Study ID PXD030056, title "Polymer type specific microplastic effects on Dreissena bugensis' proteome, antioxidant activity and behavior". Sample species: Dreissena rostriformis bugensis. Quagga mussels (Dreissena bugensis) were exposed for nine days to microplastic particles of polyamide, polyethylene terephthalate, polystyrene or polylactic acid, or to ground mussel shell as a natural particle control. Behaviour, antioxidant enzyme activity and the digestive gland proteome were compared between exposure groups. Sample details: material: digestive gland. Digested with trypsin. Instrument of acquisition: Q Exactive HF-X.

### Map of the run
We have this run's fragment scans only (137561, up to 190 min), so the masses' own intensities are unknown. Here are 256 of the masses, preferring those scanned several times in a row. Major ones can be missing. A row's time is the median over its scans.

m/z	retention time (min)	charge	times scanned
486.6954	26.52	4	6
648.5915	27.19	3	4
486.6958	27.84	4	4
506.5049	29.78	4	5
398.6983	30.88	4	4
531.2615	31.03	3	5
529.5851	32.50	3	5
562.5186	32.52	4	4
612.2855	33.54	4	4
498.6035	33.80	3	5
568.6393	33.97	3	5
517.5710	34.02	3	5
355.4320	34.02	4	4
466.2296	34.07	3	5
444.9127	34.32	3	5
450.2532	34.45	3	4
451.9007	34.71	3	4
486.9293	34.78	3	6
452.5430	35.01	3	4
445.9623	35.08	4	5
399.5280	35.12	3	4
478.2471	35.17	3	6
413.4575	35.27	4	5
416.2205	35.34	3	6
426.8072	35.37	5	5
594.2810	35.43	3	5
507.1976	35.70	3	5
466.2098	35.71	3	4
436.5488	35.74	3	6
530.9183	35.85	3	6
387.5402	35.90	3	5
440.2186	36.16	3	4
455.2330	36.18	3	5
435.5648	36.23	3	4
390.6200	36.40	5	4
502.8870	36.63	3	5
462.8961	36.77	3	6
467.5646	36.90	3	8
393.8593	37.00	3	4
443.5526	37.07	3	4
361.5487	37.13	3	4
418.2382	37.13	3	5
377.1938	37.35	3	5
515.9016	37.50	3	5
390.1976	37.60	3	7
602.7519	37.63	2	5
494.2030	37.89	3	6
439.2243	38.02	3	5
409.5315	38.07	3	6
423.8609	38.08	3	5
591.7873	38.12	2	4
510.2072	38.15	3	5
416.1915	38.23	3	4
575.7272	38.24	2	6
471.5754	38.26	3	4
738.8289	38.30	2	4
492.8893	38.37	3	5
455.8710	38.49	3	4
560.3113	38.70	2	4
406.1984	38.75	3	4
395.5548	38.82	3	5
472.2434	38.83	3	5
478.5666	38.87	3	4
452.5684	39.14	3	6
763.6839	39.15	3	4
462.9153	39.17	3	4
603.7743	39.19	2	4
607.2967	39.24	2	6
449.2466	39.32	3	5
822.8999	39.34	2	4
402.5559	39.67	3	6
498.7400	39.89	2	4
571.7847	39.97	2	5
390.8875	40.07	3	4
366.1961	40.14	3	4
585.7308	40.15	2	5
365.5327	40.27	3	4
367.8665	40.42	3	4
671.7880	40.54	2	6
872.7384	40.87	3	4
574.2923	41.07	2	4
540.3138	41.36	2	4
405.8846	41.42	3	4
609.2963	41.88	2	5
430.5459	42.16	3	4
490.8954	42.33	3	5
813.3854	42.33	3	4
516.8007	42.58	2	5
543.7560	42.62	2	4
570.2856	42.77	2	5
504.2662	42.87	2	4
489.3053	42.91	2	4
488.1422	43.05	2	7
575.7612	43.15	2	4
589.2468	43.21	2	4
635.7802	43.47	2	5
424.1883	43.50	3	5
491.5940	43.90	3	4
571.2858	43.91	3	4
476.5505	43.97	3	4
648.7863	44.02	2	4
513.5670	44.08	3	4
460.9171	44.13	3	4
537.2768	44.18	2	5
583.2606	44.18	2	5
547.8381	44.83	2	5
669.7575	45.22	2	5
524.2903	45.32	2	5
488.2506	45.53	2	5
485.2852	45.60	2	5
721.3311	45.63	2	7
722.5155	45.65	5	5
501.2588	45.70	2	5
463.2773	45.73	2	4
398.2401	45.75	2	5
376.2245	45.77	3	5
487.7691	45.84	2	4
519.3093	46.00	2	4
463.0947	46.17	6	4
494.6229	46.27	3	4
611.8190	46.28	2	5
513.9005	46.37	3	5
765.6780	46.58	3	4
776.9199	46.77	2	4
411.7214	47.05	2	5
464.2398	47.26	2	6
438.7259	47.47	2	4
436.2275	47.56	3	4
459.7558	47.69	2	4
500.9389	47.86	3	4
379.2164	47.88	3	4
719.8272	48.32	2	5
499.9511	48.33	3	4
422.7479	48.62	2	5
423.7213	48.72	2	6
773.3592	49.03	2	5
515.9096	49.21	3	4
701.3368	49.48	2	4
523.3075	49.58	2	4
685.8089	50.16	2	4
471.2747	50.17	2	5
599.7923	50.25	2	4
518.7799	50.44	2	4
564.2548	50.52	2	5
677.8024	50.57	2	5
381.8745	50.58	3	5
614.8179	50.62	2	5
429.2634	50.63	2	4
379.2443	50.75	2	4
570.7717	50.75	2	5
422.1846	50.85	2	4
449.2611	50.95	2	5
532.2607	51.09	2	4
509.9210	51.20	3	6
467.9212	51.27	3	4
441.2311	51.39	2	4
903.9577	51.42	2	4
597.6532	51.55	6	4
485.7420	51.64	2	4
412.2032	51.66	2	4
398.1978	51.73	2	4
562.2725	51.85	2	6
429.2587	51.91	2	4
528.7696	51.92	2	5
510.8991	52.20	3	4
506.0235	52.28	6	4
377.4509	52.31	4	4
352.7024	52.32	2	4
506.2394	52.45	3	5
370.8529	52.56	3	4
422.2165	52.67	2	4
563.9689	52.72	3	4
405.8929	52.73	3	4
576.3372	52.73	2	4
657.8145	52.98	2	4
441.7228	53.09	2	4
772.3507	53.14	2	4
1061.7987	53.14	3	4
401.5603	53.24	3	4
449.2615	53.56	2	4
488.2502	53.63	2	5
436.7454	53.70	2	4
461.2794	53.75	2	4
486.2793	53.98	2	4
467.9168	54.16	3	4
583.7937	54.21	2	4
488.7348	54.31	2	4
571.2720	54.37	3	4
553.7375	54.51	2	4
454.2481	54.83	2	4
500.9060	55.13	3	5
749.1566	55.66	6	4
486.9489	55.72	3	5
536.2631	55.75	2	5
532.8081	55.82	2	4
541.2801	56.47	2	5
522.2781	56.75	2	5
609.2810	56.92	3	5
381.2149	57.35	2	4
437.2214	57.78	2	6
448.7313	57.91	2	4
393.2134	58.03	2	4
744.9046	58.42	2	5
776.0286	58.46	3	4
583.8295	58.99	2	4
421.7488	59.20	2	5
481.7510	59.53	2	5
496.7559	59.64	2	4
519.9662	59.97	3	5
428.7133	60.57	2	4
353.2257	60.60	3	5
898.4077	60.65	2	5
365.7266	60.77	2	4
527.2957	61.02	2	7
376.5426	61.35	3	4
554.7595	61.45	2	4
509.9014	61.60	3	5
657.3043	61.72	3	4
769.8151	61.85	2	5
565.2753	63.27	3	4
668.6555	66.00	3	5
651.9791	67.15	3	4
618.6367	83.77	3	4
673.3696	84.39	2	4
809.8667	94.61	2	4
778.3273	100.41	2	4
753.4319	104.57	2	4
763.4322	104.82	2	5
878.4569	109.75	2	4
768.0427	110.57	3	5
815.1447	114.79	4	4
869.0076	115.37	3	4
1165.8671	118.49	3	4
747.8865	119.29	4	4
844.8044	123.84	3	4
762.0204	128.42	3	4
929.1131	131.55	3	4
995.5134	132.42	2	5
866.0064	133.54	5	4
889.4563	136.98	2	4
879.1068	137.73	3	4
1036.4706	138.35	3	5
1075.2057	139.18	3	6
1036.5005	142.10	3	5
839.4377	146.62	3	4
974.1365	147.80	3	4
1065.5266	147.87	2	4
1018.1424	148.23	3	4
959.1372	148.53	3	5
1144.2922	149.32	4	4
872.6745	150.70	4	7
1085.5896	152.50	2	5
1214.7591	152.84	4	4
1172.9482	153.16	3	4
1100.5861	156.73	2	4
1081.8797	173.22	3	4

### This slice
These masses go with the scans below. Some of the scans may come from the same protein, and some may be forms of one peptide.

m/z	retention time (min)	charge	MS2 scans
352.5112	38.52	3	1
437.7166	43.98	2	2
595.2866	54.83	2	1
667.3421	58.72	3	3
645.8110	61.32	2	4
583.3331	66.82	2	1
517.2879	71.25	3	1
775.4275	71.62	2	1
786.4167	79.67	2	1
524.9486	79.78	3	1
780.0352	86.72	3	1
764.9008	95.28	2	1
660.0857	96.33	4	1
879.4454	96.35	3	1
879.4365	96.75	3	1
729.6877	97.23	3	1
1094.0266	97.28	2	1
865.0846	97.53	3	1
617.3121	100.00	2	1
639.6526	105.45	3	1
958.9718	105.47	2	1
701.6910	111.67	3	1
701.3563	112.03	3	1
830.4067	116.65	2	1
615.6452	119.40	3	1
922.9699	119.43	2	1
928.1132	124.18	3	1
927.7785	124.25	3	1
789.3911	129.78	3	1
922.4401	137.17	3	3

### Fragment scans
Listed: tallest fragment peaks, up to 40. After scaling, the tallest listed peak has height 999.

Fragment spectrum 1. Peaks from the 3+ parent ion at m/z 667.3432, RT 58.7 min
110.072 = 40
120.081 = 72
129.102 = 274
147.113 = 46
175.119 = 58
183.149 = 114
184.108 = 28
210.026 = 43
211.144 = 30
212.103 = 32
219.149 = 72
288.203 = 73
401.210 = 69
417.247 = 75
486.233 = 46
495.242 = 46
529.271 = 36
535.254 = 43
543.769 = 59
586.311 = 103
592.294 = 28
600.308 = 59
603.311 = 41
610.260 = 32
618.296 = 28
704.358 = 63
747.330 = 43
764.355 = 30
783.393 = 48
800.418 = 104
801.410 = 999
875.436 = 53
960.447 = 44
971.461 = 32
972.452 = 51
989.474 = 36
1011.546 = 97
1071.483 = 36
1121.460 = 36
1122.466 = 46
Marked peaks: nothing assigned
Proposed peptides: not identified

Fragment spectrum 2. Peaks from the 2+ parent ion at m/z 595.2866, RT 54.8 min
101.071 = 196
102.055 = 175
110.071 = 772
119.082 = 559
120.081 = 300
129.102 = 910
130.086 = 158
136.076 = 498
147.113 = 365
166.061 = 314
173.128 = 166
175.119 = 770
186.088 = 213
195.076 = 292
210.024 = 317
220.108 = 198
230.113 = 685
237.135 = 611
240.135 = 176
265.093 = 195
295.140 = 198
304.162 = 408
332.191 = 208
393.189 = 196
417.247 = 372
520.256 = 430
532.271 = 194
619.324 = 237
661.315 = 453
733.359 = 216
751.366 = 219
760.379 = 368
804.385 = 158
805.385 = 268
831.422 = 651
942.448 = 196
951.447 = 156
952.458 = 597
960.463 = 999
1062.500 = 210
Marked peaks: 101.071 [Q immonium]; 102.055 [E immonium]; 175.119 [y1+]; 230.113 [b2+]; 304.162 [y2+]; 417.247 [y3+]; 532.271 [y4+]; 661.315 [y5+]; 760.379 [y6+]; 831.422 [y7+]; 942.448 [y8-H2O+]; 960.463 [y8+]
Proposed peptides: {"TQEAVEDLER": 0.99}
From: Myosin tail domain-containing protein (DPMN_036197, A0A9D4MAI0, Dreissena polymorpha)

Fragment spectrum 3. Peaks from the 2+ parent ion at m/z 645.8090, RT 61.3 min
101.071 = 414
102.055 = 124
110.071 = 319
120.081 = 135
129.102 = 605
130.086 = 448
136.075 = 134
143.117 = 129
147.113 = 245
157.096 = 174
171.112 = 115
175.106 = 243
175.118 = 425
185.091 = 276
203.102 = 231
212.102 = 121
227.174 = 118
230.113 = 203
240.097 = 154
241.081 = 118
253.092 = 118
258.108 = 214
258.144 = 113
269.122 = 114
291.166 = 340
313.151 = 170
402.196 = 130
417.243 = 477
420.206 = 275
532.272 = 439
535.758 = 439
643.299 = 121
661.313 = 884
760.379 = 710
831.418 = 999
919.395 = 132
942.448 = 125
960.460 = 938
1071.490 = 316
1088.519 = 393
Compared with scan 2, the neutral mass is about 101.04 Da heavier. The peaks in common include scan 2's y1+, y3+, y4+, y5+, y6+, y7+ and y8+.
Marked peaks: 101.071 [Q immonium]; 102.055 [E immonium]; 143.117 [internal AV-CO]; 171.112 [internal AV]; 175.106 [a2+]; 175.118 [y1+]; 185.091 [b2-H2O+]; 203.102 [b2+]; 212.102 [internal TQ-H2O]; 230.113 [internal TQ]; 240.097 [internal QE-H2O]; 258.108 [internal QE]; 313.151 [b3-H2O+]; 417.243 [y3+]; 532.272 [y4+]; 535.758 [y9-H2O++]; 643.299 [y5-H2O+]; 661.313 [y5+]; 760.379 [y6+]; 831.418 [y7+]; 942.448 [y8-H2O+]; 960.460 [y8+]; 1071.490 [y9-NH3+]; 1088.519 [y9+]
Proposed peptides: {"TTQEAVEDLER": 0.99}
From: Myosin tail domain-containing protein (DPMN_036197, A0A9D4MAI0, Dreissena polymorpha)

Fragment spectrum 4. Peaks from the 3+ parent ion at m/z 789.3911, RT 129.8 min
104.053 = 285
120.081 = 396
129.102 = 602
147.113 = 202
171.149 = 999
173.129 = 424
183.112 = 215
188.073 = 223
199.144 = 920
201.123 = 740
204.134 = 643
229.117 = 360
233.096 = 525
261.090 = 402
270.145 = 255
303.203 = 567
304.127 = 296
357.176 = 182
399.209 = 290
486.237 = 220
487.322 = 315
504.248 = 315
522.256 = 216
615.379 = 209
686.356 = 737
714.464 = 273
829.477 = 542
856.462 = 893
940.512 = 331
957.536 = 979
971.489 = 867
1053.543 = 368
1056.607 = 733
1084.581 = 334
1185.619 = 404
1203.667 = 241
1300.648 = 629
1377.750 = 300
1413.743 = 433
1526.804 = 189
Marked peaks: 104.053 [M immonium]; 129.102 [y1-H2O+]; 147.113 [y1+]; 201.123 [y2-NH3+]
Proposed peptides: {"M[Oxidation]EAETADLKKDIEDLETSLAK": 0.60}
From: Myosin tail domain-containing protein (DPMN_036197, A0A9D4MAI0, Dreissena polymorpha), if the peptide is right
Looks chimeric with: VTSSFVQDVQAIVGK, 2+, precursor 789.43. Ions: 204.134 [y2+]; 303.203 [y3+]; 487.322 [y5+]; 522.256 [b5+]; 615.379 [y6+]; 829.477 [y8+]; 957.536 [y9+]; 1056.607 [y10+]; 1203.667 [y11+]

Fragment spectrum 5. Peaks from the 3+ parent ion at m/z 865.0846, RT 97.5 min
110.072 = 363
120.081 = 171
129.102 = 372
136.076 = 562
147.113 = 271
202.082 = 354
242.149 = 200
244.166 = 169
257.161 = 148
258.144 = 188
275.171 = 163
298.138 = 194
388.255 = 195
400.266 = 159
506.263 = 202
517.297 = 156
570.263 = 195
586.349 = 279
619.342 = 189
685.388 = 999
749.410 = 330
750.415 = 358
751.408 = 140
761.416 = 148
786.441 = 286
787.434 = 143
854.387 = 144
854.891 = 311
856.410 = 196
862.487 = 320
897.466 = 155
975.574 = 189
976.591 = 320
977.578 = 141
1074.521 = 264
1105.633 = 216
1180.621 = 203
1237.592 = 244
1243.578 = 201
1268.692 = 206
Marked peaks: 120.081 [F immonium]; 129.102 [y1-H2O+]; 136.076 [Y immonium]; 147.113 [y1+]; 242.149 [internal IQ]; 257.161 [y2-H2O+]; 258.144 [y2-NH3+]; 275.171 [y2+]; 298.138 [internal PGE[Methyl]]; 388.255 [y3+]; 506.263 [b4+]; 619.342 [b5+]; 685.388 [y6+]; 761.416 [b7+]; 786.441 [y7+]; 897.466 [y8-NH3+]; 1074.521 [y9+]; 1237.592 [y10+]
Proposed peptides: {"YDKVLAAFGGNGYYC[Carbamidomethyl]QTPGE[Methyl]IQK": 0.35}
From: 2-hydroxyacyl-CoA lyase 1 (DPMN_064426, A0A9D4CDK3, Dreissena polymorpha), if the peptide is right

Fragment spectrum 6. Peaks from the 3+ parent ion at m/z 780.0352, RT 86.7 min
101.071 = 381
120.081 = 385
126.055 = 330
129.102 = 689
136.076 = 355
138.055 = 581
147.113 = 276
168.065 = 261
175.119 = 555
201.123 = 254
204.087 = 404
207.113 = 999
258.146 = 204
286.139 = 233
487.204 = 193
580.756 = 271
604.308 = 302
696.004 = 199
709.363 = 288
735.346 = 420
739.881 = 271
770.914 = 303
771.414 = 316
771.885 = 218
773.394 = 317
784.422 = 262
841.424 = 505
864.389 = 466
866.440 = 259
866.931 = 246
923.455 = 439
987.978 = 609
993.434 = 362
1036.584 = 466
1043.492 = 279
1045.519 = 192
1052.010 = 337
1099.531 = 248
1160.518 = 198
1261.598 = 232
Marked peaks: 175.119 [y1+]; 604.308 [y5+]; 735.346 [y6+]; 864.389 [y7+]; 993.434 [y8+]
Proposed peptides: {"KLEADISAMSADLEEMSNEVR": 0.90}
From: a variant or close relative of Myosin tail domain-containing protein (DPMN_036197, A0A9D4MAI0, Dreissena polymorpha)

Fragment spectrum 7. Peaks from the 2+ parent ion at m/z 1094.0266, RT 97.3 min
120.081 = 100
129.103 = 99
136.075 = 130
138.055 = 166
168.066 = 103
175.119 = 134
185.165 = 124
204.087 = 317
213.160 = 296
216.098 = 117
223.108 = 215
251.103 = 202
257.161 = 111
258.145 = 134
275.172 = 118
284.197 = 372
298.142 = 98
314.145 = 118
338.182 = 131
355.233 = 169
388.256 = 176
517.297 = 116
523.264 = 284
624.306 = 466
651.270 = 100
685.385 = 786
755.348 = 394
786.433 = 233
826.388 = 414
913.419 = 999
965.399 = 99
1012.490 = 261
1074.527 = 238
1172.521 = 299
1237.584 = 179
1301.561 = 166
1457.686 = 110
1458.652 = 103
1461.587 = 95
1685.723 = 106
Marked peaks: 120.081 [F immonium]; 129.103 [y1-H2O+]; 136.075 [Y immonium]; 185.165 [a2+]; 213.160 [b2+]; 257.161 [y2-H2O+]; 258.145 [y2-NH3+]; 275.172 [y2+]; 284.197 [b3+]; 298.142 [internal PGE[Methyl]]; 355.233 [b4+]; 388.256 [y3+]; 685.385 [y6+]; 786.433 [y7+]; 1074.527 [y9+]; 1237.584 [y10+]; 1457.686 [y12+]
Proposed peptides: {"VLAAFGGNGYYC[Carbamidomethyl]QTPGE[Methyl]IQK": 0.70}
From: 2-hydroxyacyl-CoA lyase 1 (DPMN_064426, A0A9D4CDK3, Dreissena polymorpha), if the peptide is right

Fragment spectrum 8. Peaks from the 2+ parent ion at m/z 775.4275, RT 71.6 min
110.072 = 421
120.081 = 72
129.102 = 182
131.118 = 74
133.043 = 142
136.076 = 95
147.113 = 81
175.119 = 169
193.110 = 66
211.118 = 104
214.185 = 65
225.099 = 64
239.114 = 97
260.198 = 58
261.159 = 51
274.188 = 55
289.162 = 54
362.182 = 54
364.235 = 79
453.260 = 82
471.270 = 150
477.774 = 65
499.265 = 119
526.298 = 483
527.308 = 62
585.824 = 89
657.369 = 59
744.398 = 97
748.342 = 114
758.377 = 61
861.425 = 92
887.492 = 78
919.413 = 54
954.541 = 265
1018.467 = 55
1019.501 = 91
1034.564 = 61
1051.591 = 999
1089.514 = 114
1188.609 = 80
Marked peaks: 110.072 [H immonium]; 120.081 [F immonium]; 175.119 [y1+]; 211.118 [internal TH-CO]; 239.114 [internal TH]; 261.159 [b2+]; 471.270 [a4+]; 477.774 [y9++]; 499.265 [b4+]; 526.298 [y10++]; 585.824 [y11-H2O++]; 657.369 [y6+]; 954.541 [y9+]; 1034.564 [y10-NH3+]; 1051.591 [y10+]
Proposed peptides: {"FITHPPTVLSPNAR": 0.90}
From: 2-hydroxyacyl-CoA lyase 1 (DPMN_064426, A0A9D4CDK3, Dreissena polymorpha)

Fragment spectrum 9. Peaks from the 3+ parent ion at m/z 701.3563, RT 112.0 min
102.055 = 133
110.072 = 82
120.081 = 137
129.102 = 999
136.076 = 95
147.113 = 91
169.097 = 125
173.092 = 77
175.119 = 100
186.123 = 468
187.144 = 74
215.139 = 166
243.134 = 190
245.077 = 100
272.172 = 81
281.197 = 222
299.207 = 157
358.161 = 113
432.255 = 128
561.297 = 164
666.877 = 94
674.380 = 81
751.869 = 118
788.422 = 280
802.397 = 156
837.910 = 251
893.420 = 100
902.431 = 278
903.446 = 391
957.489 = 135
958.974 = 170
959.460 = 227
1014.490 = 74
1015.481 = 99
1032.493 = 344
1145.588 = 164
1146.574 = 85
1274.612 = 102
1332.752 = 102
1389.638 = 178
Marked peaks: 102.055 [E immonium]; 129.102 [y1-H2O+]; 147.113 [y1+]; 169.097 [b2-NH3+]; 173.092 [internal AT]; 186.123 [b2+]; 187.144 [internal TL-CO]; 215.139 [internal TL]; 243.134 [internal LE]; 245.077 [internal DE]; 281.197 [b3-H2O+]; 299.207 [b3+]; 358.161 [internal LDE]; 432.255 [y3+]; 561.297 [y4+]; 674.380 [y5+]; 751.869 [y12++]; 788.422 [y6+]; 802.397 [y13++]; 837.910 [y14++]; 893.420 [y15-H2O++]; 902.431 [y15++]; 903.446 [y7+]; 957.489 [b9+]; 958.974 [y16++]; 1014.490 [y8-H2O+]; 1032.493 [y8+]; 1274.612 [y10+]; 1389.638 [y11+]
Proposed peptides: {"GKLEATLDELEDNLEREK": 0.99}
From: Myosin tail domain-containing protein (DPMN_036197, A0A9D4MAI0, Dreissena polymorpha)

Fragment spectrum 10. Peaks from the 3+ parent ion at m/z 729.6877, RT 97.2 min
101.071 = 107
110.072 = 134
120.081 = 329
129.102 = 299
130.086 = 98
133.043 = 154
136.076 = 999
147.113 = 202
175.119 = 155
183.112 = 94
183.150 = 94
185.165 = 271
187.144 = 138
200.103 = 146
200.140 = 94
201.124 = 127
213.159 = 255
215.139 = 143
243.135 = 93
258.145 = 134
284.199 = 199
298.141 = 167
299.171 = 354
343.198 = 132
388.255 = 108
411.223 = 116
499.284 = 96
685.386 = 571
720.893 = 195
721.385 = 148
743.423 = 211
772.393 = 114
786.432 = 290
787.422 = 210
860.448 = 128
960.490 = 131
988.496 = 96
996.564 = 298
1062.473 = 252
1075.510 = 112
Marked peaks: 101.071 [Q immonium]; 120.081 [F immonium]; 129.102 [y1-H2O+]; 130.086 [y1-NH3+]; 133.043 [C(cam) immonium]; 136.076 [Y immonium]; 147.113 [y1+]; 185.165 [a2+]; 213.159 [b2+]; 258.145 [y2-NH3+]; 284.199 [b3+]; 298.141 [internal PGE[Methyl]]; 343.198 [y6++]; 388.255 [y3+]; 411.223 [internal PGE[Methyl]I]; 685.386 [y6+]; 786.432 [y7+]
Proposed peptides: {"VLAAFGGNGYYC[Carbamidomethyl]QTPGE[Methyl]IQK": 0.35}
From: 2-hydroxyacyl-CoA lyase 1 (DPMN_064426, A0A9D4CDK3, Dreissena polymorpha), if the peptide is right

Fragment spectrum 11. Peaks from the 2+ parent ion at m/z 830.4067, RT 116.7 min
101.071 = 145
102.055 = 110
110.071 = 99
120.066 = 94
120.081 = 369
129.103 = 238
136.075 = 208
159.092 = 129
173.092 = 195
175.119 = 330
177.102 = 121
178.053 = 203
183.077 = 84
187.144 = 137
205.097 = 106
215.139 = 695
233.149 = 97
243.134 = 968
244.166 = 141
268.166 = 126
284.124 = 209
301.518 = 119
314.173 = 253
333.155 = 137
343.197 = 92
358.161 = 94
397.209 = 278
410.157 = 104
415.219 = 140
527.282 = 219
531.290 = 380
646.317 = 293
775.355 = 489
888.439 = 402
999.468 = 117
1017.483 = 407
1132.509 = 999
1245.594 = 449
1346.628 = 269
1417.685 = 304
Marked peaks: 102.055 [E immonium]; 173.092 [internal AT]; 175.119 [y1+]; 215.139 [a2+]; 243.134 [b2+]; 314.173 [b3+]; 358.161 [internal LDE]; 397.209 [b4-H2O+]; 415.219 [b4+]; 531.290 [y4+]; 646.317 [y5+]; 775.355 [y6+]; 888.439 [y7+]; 999.468 [y8-H2O+]; 1017.483 [y8+]; 1132.509 [y9+]; 1245.594 [y10+]; 1346.628 [y11+]; 1417.685 [y12+]
Proposed peptides: {"LEATLDELEDNLER": 0.99}
From: Myosin tail domain-containing protein (DPMN_036197, A0A9D4MAI0, Dreissena polymorpha)

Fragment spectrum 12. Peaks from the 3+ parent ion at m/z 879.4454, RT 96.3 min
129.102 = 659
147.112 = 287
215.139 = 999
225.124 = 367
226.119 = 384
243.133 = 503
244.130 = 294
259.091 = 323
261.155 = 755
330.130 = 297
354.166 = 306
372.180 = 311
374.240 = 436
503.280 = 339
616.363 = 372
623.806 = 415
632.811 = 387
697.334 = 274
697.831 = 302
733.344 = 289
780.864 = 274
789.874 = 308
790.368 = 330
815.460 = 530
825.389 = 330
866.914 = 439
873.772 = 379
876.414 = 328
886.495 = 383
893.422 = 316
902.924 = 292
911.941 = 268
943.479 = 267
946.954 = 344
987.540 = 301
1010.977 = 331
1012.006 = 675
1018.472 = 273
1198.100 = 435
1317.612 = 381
Marked peaks: 129.102 [y1-H2O+]; 147.112 [y1+]; 215.139 [a2+]; 225.124 [b2-H2O+]; 243.133 [b2+]; 244.130 [y2-NH3+]; 259.091 [internal EE]; 261.155 [y2+]; 354.166 [b3-H2O+]; 372.180 [b3+]; 374.240 [y3+]; 503.280 [y4+]; 616.363 [y5+]; 623.806 [b10-H2O++]; 632.811 [b10++]; 697.334 [b11++]; 697.831 [b11++ isotope]; 733.344 [b6-H2O+]; 780.864 [b14-H2O++]; 789.874 [b14++]; 790.368 [b14++ isotope]; 815.460 [y7+]; 825.389 [b15++]; 866.914 [b16-H2O++]; 873.772 [precursor-NH3+++]; 886.495 [y8+]; 902.924 [b17-NH3++]; 943.479 [y18++]; 946.954 [b18++]; 987.540 [y9+]; 1010.977 [b19++]; 1012.006 [y19++]
Proposed peptides: {"ELEELHERLDEAGGATAAQLELNK": 0.99}
From: Myosin tail domain-containing protein (DPMN_036197, A0A9D4MAI0, Dreissena polymorpha)

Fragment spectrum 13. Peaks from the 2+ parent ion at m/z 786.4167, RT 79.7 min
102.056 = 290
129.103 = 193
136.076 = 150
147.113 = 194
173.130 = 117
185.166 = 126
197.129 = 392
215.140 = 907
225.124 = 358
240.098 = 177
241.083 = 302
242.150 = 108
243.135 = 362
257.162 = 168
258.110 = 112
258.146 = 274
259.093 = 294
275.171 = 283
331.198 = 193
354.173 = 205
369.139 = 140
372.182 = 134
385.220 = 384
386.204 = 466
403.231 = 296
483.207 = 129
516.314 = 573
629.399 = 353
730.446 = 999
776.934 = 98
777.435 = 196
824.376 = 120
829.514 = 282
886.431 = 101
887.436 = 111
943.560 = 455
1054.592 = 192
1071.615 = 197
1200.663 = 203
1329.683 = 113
Marked peaks: 102.056 [a1+]; 129.103 [y1-H2O+]; 147.113 [y1+]; 215.140 [a2+]; 225.124 [b2-H2O+]; 240.098 [internal EQ-H2O]; 241.083 [internal EE-H2O]; 242.150 [internal LQ]; 243.135 [b2+]; 257.162 [y2-H2O+]; 258.110 [internal EQ]; 258.146 [y2-NH3+]; 259.093 [internal EE]; 275.171 [y2+]; 385.220 [y3-H2O+]; 386.204 [y3-NH3+]; 403.231 [y3+]; 483.207 [b4-H2O+]; 516.314 [y4+]; 629.399 [y5+]; 730.446 [y6+]; 824.376 [b7-H2O+]; 829.514 [y7+]; 943.560 [y8+]; 1054.592 [y9-NH3+]; 1071.615 [y9+]; 1200.663 [y10+]
Proposed peptides: {"ELEEQNVTLLQQK": 0.99}
From: Myosin tail domain-containing protein (DPMN_036197, A0A9D4MAI0, Dreissena polymorpha)

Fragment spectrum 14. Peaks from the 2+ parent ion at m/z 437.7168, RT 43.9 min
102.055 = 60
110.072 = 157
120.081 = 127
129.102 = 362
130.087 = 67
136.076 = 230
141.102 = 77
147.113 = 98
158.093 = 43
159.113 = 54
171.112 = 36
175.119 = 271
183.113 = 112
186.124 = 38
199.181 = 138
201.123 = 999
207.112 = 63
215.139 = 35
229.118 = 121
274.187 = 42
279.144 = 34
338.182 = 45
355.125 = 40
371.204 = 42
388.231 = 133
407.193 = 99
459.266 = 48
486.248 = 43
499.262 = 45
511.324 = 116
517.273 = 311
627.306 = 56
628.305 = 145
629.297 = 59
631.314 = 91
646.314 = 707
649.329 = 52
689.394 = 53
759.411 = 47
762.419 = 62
Marked peaks: 102.055 [E immonium]; 158.093 [y1-NH3+]; 175.119 [y1+]; 201.123 [a2+]; 229.118 [b2+]; 274.187 [y2+]; 371.204 [y3-NH3+]; 388.231 [y3+]; 499.262 [y4-H2O+]; 517.273 [y4+]; 628.305 [y5-H2O+]; 646.314 [y5+]
Proposed peptides: {"DLEENVR": 0.98}
From: Myosin tail domain-containing protein (DPMN_036197, A0A9D4MAI0, Dreissena polymorpha)

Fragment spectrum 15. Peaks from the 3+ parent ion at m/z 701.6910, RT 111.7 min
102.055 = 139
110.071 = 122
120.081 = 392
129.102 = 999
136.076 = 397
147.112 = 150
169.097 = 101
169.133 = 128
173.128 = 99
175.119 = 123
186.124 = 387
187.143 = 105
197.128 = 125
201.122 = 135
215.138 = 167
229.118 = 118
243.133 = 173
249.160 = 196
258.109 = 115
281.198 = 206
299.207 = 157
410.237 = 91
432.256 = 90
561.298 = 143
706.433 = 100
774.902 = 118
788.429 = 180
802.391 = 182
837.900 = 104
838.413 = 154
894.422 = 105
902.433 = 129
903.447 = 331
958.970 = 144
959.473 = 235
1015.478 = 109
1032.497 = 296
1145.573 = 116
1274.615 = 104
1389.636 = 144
Marked peaks: 102.055 [E immonium]; 129.102 [y1-H2O+]; 147.112 [y1+]; 169.097 [b2-NH3+]; 186.124 [b2+]; 187.143 [internal TL-CO]; 197.128 [internal TL-H2O]; 201.122 [internal LD-CO]; 215.138 [internal TL]; 229.118 [internal LD]; 243.133 [internal LE]; 281.198 [b3-H2O+]; 299.207 [b3+]; 410.237 [b4-H2O+]; 432.256 [y3+]; 561.298 [y4+]; 788.429 [y6+]; 802.391 [y13++]; 837.900 [y14++]; 902.433 [y15++]; 903.447 [y7+]; 958.970 [y16++]; 959.473 [y16++ isotope]; 1015.478 [y8-NH3+]; 1032.497 [y8+]; 1145.573 [y9+]; 1274.615 [y10+]; 1389.636 [y11+]
Proposed peptides: {"GKLEATLDELEDNLEREK picked at isotope +1": 0.99}
From: Myosin tail domain-containing protein (DPMN_036197, A0A9D4MAI0, Dreissena polymorpha)

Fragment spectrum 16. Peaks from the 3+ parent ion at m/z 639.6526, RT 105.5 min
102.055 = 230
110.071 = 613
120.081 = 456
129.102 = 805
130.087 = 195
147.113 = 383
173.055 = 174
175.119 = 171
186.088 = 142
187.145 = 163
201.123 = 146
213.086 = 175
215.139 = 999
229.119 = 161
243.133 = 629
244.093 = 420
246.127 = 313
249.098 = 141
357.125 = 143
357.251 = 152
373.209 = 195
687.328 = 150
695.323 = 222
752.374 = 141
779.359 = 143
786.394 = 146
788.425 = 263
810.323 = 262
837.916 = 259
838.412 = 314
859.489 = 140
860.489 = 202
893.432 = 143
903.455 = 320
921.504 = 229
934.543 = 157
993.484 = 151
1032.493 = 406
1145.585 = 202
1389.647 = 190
Against scan 9, the neutral mass is about 185.11 Da lighter. Recurring here: that scan's y1+, y6+, y7+, y8+, y11+ and y14++.
Marked peaks: 102.055 [E immonium]; 129.102 [y1-H2O+]; 130.087 [y1-NH3+]; 147.113 [y1+]; 215.139 [a2+]; 243.133 [b2+]; 695.323 [y11++]; 788.425 [y6+]; 837.916 [y14++]; 838.412 [y14++ isotope]; 893.432 [y15-H2O++]; 903.455 [y7+]; 1032.493 [y8+]; 1145.585 [y9+]; 1389.647 [y11+]
Proposed peptides: {"LEATLDELEDNLEREK": 0.90}
From: Myosin tail domain-containing protein (DPMN_036197, A0A9D4MAI0, Dreissena polymorpha)

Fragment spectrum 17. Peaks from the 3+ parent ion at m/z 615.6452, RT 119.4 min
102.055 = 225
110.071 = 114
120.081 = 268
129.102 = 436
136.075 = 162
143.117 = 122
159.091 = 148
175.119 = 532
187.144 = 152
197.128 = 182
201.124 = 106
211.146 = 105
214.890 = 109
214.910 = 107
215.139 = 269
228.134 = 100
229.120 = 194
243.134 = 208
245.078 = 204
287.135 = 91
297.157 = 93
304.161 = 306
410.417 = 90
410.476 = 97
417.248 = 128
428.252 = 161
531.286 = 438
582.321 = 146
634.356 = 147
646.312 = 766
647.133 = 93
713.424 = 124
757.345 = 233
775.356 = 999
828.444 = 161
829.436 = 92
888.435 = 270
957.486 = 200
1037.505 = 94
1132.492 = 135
Against scan 11, the neutral mass is about 185.11 Da heavier. The peaks in common include that scan's y1+, y4+, y5+, y6+, y7+ and y9+. Shifted by that mass: that scan's b2+ to 428.252 (b4+ here).
Marked peaks: 102.055 [E immonium]; 175.119 [y1+]; 187.144 [internal TL-CO]; 197.128 [internal TL-H2O]; 201.124 [internal LD-CO]; 215.139 [internal TL]; 228.134 [internal NL]; 229.120 [internal LD]; 243.134 [internal LE]; 245.078 [internal DE]; 287.135 [y2-NH3+]; 304.161 [y2+]; 417.248 [y3+]; 428.252 [b4+]; 531.286 [y4+]; 582.321 [b6-H2O+]; 646.312 [y5+]; 713.424 [b7+]; 757.345 [y6-H2O+]; 775.356 [y6+]; 828.444 [b8+]; 888.435 [y7+]; 957.486 [b9+]; 1132.492 [y9+]
Proposed peptides: {"GKLEATLDELEDNLER": 0.98}
From: Myosin tail domain-containing protein (DPMN_036197, A0A9D4MAI0, Dreissena polymorpha)

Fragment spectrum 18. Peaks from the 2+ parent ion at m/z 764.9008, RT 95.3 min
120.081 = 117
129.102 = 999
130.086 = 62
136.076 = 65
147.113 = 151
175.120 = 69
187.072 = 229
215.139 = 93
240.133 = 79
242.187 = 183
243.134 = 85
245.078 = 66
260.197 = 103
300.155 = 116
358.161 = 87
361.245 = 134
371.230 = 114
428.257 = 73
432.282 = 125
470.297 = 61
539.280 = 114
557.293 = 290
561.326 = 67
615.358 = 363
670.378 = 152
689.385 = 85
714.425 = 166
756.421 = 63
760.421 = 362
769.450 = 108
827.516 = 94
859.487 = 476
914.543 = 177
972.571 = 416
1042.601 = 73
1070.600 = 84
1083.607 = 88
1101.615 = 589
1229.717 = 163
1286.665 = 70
Marked peaks: 175.120 [y1+]; 215.139 [a2+]; 243.134 [b2+]; 358.161 [b3+]; 615.358 [y5+]; 714.425 [y6+]; 827.516 [y7+]; 914.543 [y8+]; 1042.601 [y9+]; 1286.665 [y11+]
Proposed peptides: {"LEDEQSLVAQLQR": 0.99}
From: Myosin tail domain-containing protein (DPMN_036197, A0A9D4MAI0, Dreissena polymorpha)

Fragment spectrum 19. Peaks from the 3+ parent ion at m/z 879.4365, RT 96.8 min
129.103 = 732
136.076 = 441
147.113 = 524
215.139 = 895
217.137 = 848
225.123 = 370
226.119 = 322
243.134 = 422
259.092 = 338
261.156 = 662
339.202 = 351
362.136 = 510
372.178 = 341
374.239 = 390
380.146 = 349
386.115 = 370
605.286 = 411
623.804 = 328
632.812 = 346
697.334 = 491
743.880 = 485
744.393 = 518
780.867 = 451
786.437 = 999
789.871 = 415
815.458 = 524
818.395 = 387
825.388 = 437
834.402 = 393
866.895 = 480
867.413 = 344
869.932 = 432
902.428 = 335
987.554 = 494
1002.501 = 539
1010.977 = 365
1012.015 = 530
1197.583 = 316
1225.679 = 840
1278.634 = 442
Same precursor as scan 12 and at about the same time. Shared peaks include scan 12's b15++, b19++, y1+, y2+, y3+, y7+, y9+ and y19++.
Marked peaks: 129.103 [y1-H2O+]; 147.113 [y1+]; 215.139 [a2+]; 225.123 [b2-H2O+]; 243.134 [b2+]; 259.092 [internal EE]; 261.156 [y2+]; 372.178 [b3+]; 374.239 [y3+]; 623.804 [b10-H2O++]; 632.812 [b10++]; 697.334 [b11++]; 780.867 [b14-H2O++]; 789.871 [b14++]; 815.458 [y7+]; 825.388 [b15++]; 866.895 [b16-H2O++]; 867.413 [b16-NH3++]; 902.428 [b17-H2O++]; 987.554 [y9+]; 1010.977 [b19++]; 1012.015 [y19++]; 1197.583 [y22++]
Proposed peptides: {"ELEELHERLDEAGGATAAQLELNK": 0.90}
From: Myosin tail domain-containing protein (DPMN_036197, A0A9D4MAI0, Dreissena polymorpha)

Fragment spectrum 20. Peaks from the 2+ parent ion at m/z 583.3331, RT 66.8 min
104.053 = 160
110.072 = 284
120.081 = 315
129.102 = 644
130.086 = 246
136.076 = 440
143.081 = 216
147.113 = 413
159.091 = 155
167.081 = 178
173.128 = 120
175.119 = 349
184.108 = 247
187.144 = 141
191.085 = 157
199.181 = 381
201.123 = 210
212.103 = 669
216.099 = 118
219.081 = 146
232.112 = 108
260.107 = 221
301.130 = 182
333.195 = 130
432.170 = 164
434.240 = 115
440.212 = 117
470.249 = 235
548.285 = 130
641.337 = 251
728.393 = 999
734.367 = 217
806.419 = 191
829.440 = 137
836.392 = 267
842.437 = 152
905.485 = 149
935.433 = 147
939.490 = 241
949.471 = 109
Marked peaks: 129.102 [y1-H2O+]; 130.086 [y1-NH3+]; 147.113 [y1+]; 199.181 [a2+]; 201.123 [y2-NH3+]; 440.212 [internal PENV]; 470.249 [y9++]; 728.393 [y7+]; 842.437 [y8+]; 939.490 [y9+]
Proposed peptides: {"LIPNPENVAAK": 0.90}
From: 14-3-3 domain-containing protein (DPMN_119747, A0A9D4JMZ0, Dreissena polymorpha)

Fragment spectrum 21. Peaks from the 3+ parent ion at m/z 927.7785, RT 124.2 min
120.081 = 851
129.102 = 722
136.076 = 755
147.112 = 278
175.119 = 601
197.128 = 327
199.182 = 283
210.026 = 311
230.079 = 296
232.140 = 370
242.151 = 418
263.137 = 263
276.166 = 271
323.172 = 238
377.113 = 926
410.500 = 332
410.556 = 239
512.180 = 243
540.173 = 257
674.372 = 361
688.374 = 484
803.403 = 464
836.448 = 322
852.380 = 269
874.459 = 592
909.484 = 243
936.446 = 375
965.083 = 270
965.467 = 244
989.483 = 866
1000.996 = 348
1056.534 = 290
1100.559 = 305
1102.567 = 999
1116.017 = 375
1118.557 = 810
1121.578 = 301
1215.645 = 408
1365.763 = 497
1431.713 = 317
Marked peaks: 136.076 [Y immonium]; 175.119 [y1+]; 230.079 [b2+]; 242.151 [internal LQ]; 377.113 [b3+]; 512.180 [a4+]; 540.173 [b4+]; 674.372 [y5+]; 874.459 [y7+]; 989.483 [y8+]; 1000.996 [y17++]; 1056.534 [y18-NH3++]; 1102.567 [y9+]; 1121.578 [y19++]; 1215.645 [y10+]; 1431.713 [y12+]
Proposed peptides: {"NDM[Oxidation]YLQLQAEQDTLIDAEEKIER": 0.99}
From: Myosin tail domain-containing protein (DPMN_036197, A0A9D4MAI0, Dreissena polymorpha)

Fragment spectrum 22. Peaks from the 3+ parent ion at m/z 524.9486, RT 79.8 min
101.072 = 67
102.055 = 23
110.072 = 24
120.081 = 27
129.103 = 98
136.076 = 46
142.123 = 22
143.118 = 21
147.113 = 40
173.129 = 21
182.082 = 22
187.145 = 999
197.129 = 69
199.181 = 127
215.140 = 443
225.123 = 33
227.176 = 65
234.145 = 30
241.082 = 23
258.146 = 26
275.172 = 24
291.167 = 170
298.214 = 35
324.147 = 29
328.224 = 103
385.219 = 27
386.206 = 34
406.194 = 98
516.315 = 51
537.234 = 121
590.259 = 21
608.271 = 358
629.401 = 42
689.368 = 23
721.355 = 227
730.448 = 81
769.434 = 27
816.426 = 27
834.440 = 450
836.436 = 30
Marked peaks: 101.072 [Q immonium]; 102.055 [a1+]; 129.103 [y1-H2O+]; 147.113 [y1+]; 215.140 [a2+]; 225.123 [b2-H2O+]; 258.146 [y2-NH3+]; 275.172 [y2+]; 385.219 [y3-H2O+]; 386.206 [y3-NH3+]; 516.315 [y4+]; 629.401 [y5+]; 730.448 [y6+]
Proposed peptides: {"ELEEQNVTLLQQK picked at isotope +1": 0.90}
From: Myosin tail domain-containing protein (DPMN_036197, A0A9D4MAI0, Dreissena polymorpha)

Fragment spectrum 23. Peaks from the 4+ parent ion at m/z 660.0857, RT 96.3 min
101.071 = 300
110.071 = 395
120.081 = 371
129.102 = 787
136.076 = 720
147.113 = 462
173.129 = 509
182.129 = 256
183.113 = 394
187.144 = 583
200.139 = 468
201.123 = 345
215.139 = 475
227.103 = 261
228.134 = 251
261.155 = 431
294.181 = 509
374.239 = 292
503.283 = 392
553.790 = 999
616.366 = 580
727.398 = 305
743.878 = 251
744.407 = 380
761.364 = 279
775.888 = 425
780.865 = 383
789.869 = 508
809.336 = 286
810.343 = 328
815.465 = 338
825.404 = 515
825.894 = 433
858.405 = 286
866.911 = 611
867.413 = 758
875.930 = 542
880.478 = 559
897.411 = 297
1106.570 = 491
Marked peaks: 101.071 [Q immonium]; 110.071 [H immonium]; 129.102 [y1-H2O+]; 147.113 [y1+]; 200.139 [internal LN-CO]; 215.139 [a2+]; 228.134 [internal LN]; 261.155 [y2+]; 374.239 [y3+]; 503.283 [y4+]; 616.366 [y5+]; 727.398 [y6-NH3+]; 761.364 [b13++]; 780.865 [b14-H2O++]; 789.869 [b14++]; 815.465 [y7+]; 866.911 [b16-H2O++]; 867.413 [b16-NH3++]
Proposed peptides: {"ELEELHERLDEAGGATAAQLELNK picked at isotope +1": 0.90}
From: Myosin tail domain-containing protein (DPMN_036197, A0A9D4MAI0, Dreissena polymorpha)

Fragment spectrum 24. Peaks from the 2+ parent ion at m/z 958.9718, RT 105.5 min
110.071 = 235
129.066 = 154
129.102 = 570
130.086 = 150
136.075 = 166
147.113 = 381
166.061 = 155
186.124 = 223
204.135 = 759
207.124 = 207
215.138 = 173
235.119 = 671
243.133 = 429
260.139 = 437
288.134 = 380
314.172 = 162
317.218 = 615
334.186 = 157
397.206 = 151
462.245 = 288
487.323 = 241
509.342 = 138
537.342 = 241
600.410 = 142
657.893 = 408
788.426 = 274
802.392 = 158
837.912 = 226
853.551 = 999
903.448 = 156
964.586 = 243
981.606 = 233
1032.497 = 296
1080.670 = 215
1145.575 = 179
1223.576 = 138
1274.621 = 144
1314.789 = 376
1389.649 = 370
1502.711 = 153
Same neutral mass as scan 16, in a different charge state and at about the same time. The peaks in common include scan 16's b2+, y1+, y6+, y7+, y8+, y9+, y11+ and y14++.
Marked peaks: 129.102 [y1-H2O+]; 130.086 [y1-NH3+]; 147.113 [y1+]; 215.138 [a2+]; 243.133 [b2+]; 314.172 [b3+]; 397.206 [b4-H2O+]; 788.426 [y6+]; 802.392 [y13++]; 837.912 [y14++]; 903.448 [y7+]; 1032.497 [y8+]; 1145.575 [y9+]; 1274.621 [y10+]; 1389.649 [y11+]
Proposed peptides: {"LEATLDELEDNLEREK": 0.99}
From: Myosin tail domain-containing protein (DPMN_036197, A0A9D4MAI0, Dreissena polymorpha)

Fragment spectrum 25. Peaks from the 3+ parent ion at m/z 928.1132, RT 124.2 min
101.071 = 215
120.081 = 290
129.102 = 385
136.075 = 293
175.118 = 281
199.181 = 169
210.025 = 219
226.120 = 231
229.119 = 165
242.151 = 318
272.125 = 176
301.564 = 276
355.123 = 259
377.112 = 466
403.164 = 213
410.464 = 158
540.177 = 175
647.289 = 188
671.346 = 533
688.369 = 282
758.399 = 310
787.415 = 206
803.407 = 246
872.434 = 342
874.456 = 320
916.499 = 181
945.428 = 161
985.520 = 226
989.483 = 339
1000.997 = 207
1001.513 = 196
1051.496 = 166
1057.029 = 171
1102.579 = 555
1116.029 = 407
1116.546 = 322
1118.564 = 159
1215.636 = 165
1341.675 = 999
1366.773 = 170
Marked peaks: 101.071 [Q immonium]; 136.075 [Y immonium]; 175.118 [y1+]; 377.112 [b3+]; 540.177 [b4+]; 874.456 [y7+]; 989.483 [y8+]; 1000.997 [y17++]; 1102.579 [y9+]; 1215.636 [y10+]
Proposed peptides: {"NDM[Oxidation]YLQLQAEQDTLIDAEEKIER picked at isotope +1": 0.90}
From: Myosin tail domain-containing protein (DPMN_036197, A0A9D4MAI0, Dreissena polymorpha)

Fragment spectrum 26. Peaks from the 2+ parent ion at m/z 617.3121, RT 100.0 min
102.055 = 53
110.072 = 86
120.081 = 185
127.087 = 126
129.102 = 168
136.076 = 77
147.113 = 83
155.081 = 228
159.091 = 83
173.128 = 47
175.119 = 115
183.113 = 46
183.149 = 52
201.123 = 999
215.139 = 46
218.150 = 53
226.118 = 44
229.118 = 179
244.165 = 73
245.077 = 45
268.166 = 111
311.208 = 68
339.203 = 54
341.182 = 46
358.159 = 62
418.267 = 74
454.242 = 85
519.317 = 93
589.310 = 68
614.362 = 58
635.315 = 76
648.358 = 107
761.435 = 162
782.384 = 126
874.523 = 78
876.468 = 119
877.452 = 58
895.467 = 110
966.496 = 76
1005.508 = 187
Marked peaks: 102.055 [E immonium]; 129.102 [y1-H2O+]; 147.113 [y1+]; 201.123 [a2+]; 218.150 [y2+]; 229.118 [b2+]; 245.077 [internal ED]; 358.159 [b3+]; 418.267 [y4+]; 519.317 [y5+]; 648.358 [y6+]; 761.435 [y7+]; 876.468 [y8+]; 1005.508 [y9+]
Proposed peptides: {"DIEDLETSLAK": 0.99}
From: Myosin tail domain-containing protein (DPMN_036197, A0A9D4MAI0, Dreissena polymorpha)

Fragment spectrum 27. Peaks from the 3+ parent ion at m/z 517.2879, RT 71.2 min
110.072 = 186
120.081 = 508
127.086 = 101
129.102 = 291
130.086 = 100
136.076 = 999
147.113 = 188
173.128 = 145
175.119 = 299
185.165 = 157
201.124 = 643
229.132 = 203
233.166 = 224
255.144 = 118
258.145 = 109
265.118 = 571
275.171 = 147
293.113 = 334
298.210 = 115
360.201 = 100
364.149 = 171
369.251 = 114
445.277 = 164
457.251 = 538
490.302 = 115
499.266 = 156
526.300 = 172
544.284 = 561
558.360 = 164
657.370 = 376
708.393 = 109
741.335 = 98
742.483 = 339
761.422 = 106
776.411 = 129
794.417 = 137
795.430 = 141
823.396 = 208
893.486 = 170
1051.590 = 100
The same neutral mass as scan 8, in a different charge state and at about the same time. Recurring here: that scan's b4+, y1+, y6+, y10+ and y10++.
Marked peaks: 110.072 [H immonium]; 120.081 [F immonium]; 173.128 [internal TV-CO]; 175.119 [y1+]; 201.124 [internal TV]; 229.132 [y4++]; 233.166 [a2+]; 360.201 [y3+]; 457.251 [y4+]; 499.266 [b4+]; 526.300 [y10++]; 544.284 [y5+]; 657.370 [y6+]; 776.411 [b7-H2O+]; 794.417 [b7+]; 893.486 [b8+]; 1051.590 [y10+]
Proposed peptides: {"FITHPPTVLSPNAR": 0.99}
From: 2-hydroxyacyl-CoA lyase 1 (DPMN_064426, A0A9D4CDK3, Dreissena polymorpha)

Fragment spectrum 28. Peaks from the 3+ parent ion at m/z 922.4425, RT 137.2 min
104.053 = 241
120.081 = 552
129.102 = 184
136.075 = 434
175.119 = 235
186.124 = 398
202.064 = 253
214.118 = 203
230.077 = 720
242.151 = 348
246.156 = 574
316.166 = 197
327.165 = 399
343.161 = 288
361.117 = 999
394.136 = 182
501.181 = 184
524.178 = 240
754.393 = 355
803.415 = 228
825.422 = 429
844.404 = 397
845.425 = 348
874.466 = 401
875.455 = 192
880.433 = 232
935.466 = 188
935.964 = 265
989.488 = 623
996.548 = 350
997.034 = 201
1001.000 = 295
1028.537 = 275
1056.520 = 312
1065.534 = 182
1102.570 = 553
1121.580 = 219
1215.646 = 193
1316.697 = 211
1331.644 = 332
Relative to scan 21, the neutral mass is about 16.01 Da lighter. Recurring here: that scan's b2+, y1+, y7+, y8+, y9+, y10+, y17++ and y19++. Moved by the same mass: that scan's b4+ to 524.178.
Marked peaks: 104.053 [M immonium]; 136.075 [Y immonium]; 175.119 [y1+]; 230.077 [b2+]; 242.151 [internal LQ]; 361.117 [b3+]; 524.178 [b4+]; 803.415 [y6+]; 874.466 [y7+]; 880.433 [y15++]; 935.466 [y16-H2O++]; 935.964 [y16-NH3++]; 989.488 [y8+]; 1001.000 [y17++]; 1056.520 [y18-NH3++]; 1102.570 [y9+]; 1121.580 [y19++]; 1215.646 [y10+]; 1316.697 [y11+]
Proposed peptides: {"NDMYLQLQAEQDTLIDAEEKIER": 0.90}
From: Myosin tail domain-containing protein (DPMN_036197, A0A9D4MAI0, Dreissena polymorpha)

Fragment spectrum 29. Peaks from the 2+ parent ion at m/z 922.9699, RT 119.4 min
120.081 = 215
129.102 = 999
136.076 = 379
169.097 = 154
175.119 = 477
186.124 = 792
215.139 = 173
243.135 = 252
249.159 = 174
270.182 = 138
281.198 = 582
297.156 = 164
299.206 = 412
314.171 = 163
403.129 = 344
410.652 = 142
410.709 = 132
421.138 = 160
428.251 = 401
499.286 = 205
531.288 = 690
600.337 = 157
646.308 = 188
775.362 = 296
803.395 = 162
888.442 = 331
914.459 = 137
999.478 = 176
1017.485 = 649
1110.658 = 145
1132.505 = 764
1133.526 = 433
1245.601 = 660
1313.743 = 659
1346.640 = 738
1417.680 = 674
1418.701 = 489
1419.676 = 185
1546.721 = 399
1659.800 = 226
Same neutral mass as scan 17, at another charge and at about the same time. The peaks in common include that scan's b4+, y1+, y4+, y5+, y6+, y7+ and y9+.
Marked peaks: 169.097 [b2-NH3+]; 175.119 [y1+]; 186.124 [b2+]; 215.139 [internal TL]; 243.135 [internal LE]; 281.198 [b3-H2O+]; 299.206 [b3+]; 314.171 [internal LEA]; 428.251 [b4+]; 499.286 [b5+]; 531.288 [y4+]; 600.337 [b6+]; 646.308 [y5+]; 775.362 [y6+]; 888.442 [y7+]; 914.459 [precursor-NH3++]; 999.478 [y8-H2O+]; 1017.485 [y8+]; 1132.505 [y9+]; 1245.601 [y10+]; 1346.640 [y11+]; 1417.680 [y12+]; 1546.721 [y13+]; 1659.800 [y14+]
Proposed peptides: {"GKLEATLDELEDNLER": 0.99}
From: Myosin tail domain-containing protein (DPMN_036197, A0A9D4MAI0, Dreissena polymorpha)

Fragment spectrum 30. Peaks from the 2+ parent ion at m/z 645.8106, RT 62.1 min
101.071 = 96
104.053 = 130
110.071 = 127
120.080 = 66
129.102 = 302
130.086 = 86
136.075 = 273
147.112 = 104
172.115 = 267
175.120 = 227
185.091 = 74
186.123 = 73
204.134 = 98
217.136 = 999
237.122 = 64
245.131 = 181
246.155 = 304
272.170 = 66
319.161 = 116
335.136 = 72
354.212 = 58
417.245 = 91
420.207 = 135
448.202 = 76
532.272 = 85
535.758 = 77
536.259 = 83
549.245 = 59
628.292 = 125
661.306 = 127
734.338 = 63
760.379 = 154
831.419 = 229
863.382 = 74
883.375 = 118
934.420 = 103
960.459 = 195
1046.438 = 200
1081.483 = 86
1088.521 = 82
Same precursor as scan 3. Shared peaks include that scan's y1+, y3+, y4+, y5+, y6+, y7+, y8+ and y9+.
Marked peaks: 101.071 [Q immonium]; 175.120 [y1+]; 185.091 [b2-H2O+]; 417.245 [y3+]; 532.272 [y4+]; 535.758 [y9-H2O++]; 536.259 [y9-H2O++ isotope]; 661.306 [y5+]; 760.379 [y6+]; 831.419 [y7+]; 960.459 [y8+]; 1088.521 [y9+]
Proposed peptides: {"TTQEAVEDLER": 0.99}
From: Myosin tail domain-containing protein (DPMN_036197, A0A9D4MAI0, Dreissena polymorpha)

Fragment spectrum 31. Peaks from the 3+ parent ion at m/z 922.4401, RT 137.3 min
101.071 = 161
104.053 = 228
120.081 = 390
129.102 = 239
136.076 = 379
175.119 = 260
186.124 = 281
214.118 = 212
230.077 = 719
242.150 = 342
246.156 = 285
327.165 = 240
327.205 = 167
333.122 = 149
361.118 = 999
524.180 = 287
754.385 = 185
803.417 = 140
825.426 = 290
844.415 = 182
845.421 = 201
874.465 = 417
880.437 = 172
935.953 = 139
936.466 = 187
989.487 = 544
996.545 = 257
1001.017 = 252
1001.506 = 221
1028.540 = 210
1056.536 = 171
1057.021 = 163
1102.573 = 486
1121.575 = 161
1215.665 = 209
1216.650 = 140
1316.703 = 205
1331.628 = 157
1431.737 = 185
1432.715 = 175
The same precursor as scan 28 and at about the same time. Recurring here: that scan's y7+, y8+, y9+, y10+, y11+, y15++, y17++ and y19++.
Marked peaks: 101.071 [Q immonium]; 104.053 [M immonium]; 136.076 [Y immonium]; 175.119 [y1+]; 230.077 [b2+]; 242.150 [internal LQ]; 333.122 [a3+]; 361.118 [b3+]; 524.180 [b4+]; 803.417 [y6+]; 874.465 [y7+]; 880.437 [y15++]; 935.953 [y16-NH3++]; 989.487 [y8+]; 1001.017 [y17++]; 1056.536 [y18-NH3++]; 1102.573 [y9+]; 1121.575 [y19++]; 1215.665 [y10+]; 1316.703 [y11+]; 1431.737 [y12+]
Proposed peptides: {"NDMYLQLQAEQDTLIDAEEKIER": 0.90}
From: Myosin tail domain-containing protein (DPMN_036197, A0A9D4MAI0, Dreissena polymorpha)

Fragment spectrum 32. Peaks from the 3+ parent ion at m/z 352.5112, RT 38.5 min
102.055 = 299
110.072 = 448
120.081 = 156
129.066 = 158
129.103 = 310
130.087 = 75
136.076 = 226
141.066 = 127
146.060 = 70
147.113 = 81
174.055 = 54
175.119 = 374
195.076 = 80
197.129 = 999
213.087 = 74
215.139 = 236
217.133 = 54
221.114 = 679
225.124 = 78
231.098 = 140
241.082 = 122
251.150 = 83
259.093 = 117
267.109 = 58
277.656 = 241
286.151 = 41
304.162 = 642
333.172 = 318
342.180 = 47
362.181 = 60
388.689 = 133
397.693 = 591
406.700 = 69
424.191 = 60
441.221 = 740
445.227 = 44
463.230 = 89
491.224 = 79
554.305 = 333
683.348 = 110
Marked peaks: 102.055 [a1+]; 110.072 [H immonium]; 175.119 [y1+]; 215.139 [a2+]; 221.114 [y3++]; 225.124 [b2-H2O+]; 231.098 [internal EE-CO]; 241.082 [internal EE-H2O]; 251.150 [internal LH]; 259.093 [internal EE]; 267.109 [internal HE]; 277.656 [y4++]; 286.151 [y2-H2O+]; 304.162 [y2+]; 333.172 [y5-H2O++]; 342.180 [y5++]; 397.693 [y6-H2O++]; 406.700 [y6++]; 424.191 [y3-NH3+]; 441.221 [y3+]; 554.305 [y4+]; 683.348 [y5+]
Proposed peptides: {"ELEELHER picked at isotope +1": 0.99}
From: Myosin tail domain-containing protein (DPMN_036197, A0A9D4MAI0, Dreissena polymorpha)

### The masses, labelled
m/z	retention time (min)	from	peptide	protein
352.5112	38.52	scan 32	ELEELHER picked at isotope +1	Myosin tail domain-containing protein (A0A9D4MAI0)
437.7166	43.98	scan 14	DLEENVR	Myosin tail domain-containing protein (A0A9D4MAI0)
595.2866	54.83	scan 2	TQEAVEDLER	Myosin tail domain-containing protein (A0A9D4MAI0)
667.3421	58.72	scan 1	not assigned	-
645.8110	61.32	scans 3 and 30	TTQEAVEDLER	Myosin tail domain-containing protein (A0A9D4MAI0)
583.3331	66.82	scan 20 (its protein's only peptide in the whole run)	LIPNPENVAAK	14-3-3 domain-containing protein (A0A9D4JMZ0) (rests on one peptide)
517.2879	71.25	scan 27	FITHPPTVLSPNAR	2-hydroxyacyl-CoA lyase 1 (A0A9D4CDK3)
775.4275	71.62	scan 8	FITHPPTVLSPNAR	2-hydroxyacyl-CoA lyase 1 (A0A9D4CDK3)
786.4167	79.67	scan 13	ELEEQNVTLLQQK	Myosin tail domain-containing protein (A0A9D4MAI0)
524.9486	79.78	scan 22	ELEEQNVTLLQQK picked at isotope +1	Myosin tail domain-containing protein (A0A9D4MAI0)
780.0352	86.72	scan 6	KLEADISAMSADLEEMSNEVR	a variant or close relative of Myosin tail domain-containing protein (A0A9D4MAI0)
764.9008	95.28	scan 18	LEDEQSLVAQLQR	Myosin tail domain-containing protein (A0A9D4MAI0)
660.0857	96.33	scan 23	ELEELHERLDEAGGATAAQLELNK picked at isotope +1	Myosin tail domain-containing protein (A0A9D4MAI0)
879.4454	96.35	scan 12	ELEELHERLDEAGGATAAQLELNK	Myosin tail domain-containing protein (A0A9D4MAI0)
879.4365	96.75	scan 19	ELEELHERLDEAGGATAAQLELNK	Myosin tail domain-containing protein (A0A9D4MAI0)
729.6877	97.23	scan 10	VLAAFGGNGYYC[Carbamidomethyl]QTPGE[Methyl]IQK (only a guess)	2-hydroxyacyl-CoA lyase 1 (A0A9D4CDK3), if the peptide is right
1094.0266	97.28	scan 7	VLAAFGGNGYYC[Carbamidomethyl]QTPGE[Methyl]IQK (uncertain)	2-hydroxyacyl-CoA lyase 1 (A0A9D4CDK3), if the peptide is right
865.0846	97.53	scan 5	YDKVLAAFGGNGYYC[Carbamidomethyl]QTPGE[Methyl]IQK (only a guess)	2-hydroxyacyl-CoA lyase 1 (A0A9D4CDK3), if the peptide is right
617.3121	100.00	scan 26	DIEDLETSLAK	Myosin tail domain-containing protein (A0A9D4MAI0)
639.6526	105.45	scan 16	LEATLDELEDNLEREK	Myosin tail domain-containing protein (A0A9D4MAI0)
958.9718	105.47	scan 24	LEATLDELEDNLEREK	Myosin tail domain-containing protein (A0A9D4MAI0)
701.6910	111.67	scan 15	GKLEATLDELEDNLEREK picked at isotope +1	Myosin tail domain-containing protein (A0A9D4MAI0)
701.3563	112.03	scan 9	GKLEATLDELEDNLEREK	Myosin tail domain-containing protein (A0A9D4MAI0)
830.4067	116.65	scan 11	LEATLDELEDNLER	Myosin tail domain-containing protein (A0A9D4MAI0)
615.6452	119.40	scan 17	GKLEATLDELEDNLER	Myosin tail domain-containing protein (A0A9D4MAI0)
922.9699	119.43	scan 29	GKLEATLDELEDNLER	Myosin tail domain-containing protein (A0A9D4MAI0)
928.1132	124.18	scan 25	NDM[Oxidation]YLQLQAEQDTLIDAEEKIER picked at isotope +1	Myosin tail domain-containing protein (A0A9D4MAI0)
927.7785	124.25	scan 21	NDM[Oxidation]YLQLQAEQDTLIDAEEKIER	Myosin tail domain-containing protein (A0A9D4MAI0)
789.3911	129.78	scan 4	M[Oxidation]EAETADLKKDIEDLETSLAK (uncertain)	Myosin tail domain-containing protein (A0A9D4MAI0), if the peptide is right
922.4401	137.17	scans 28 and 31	NDMYLQLQAEQDTLIDAEEKIER	Myosin tail domain-containing protein (A0A9D4MAI0)

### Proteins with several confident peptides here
- Scans 2, 3, 6, 9, 11, 12, 13, 14, 15, 16, 17, 18, 19, 21, 22, 23, 24, 25, 26, 28, 29, 30, 31 and 32: 14 peptides of Myosin tail domain-containing protein (DPMN_036197, A0A9D4MAI0, Dreissena polymorpha) or of its close relatives. Scan 4 may belong here too.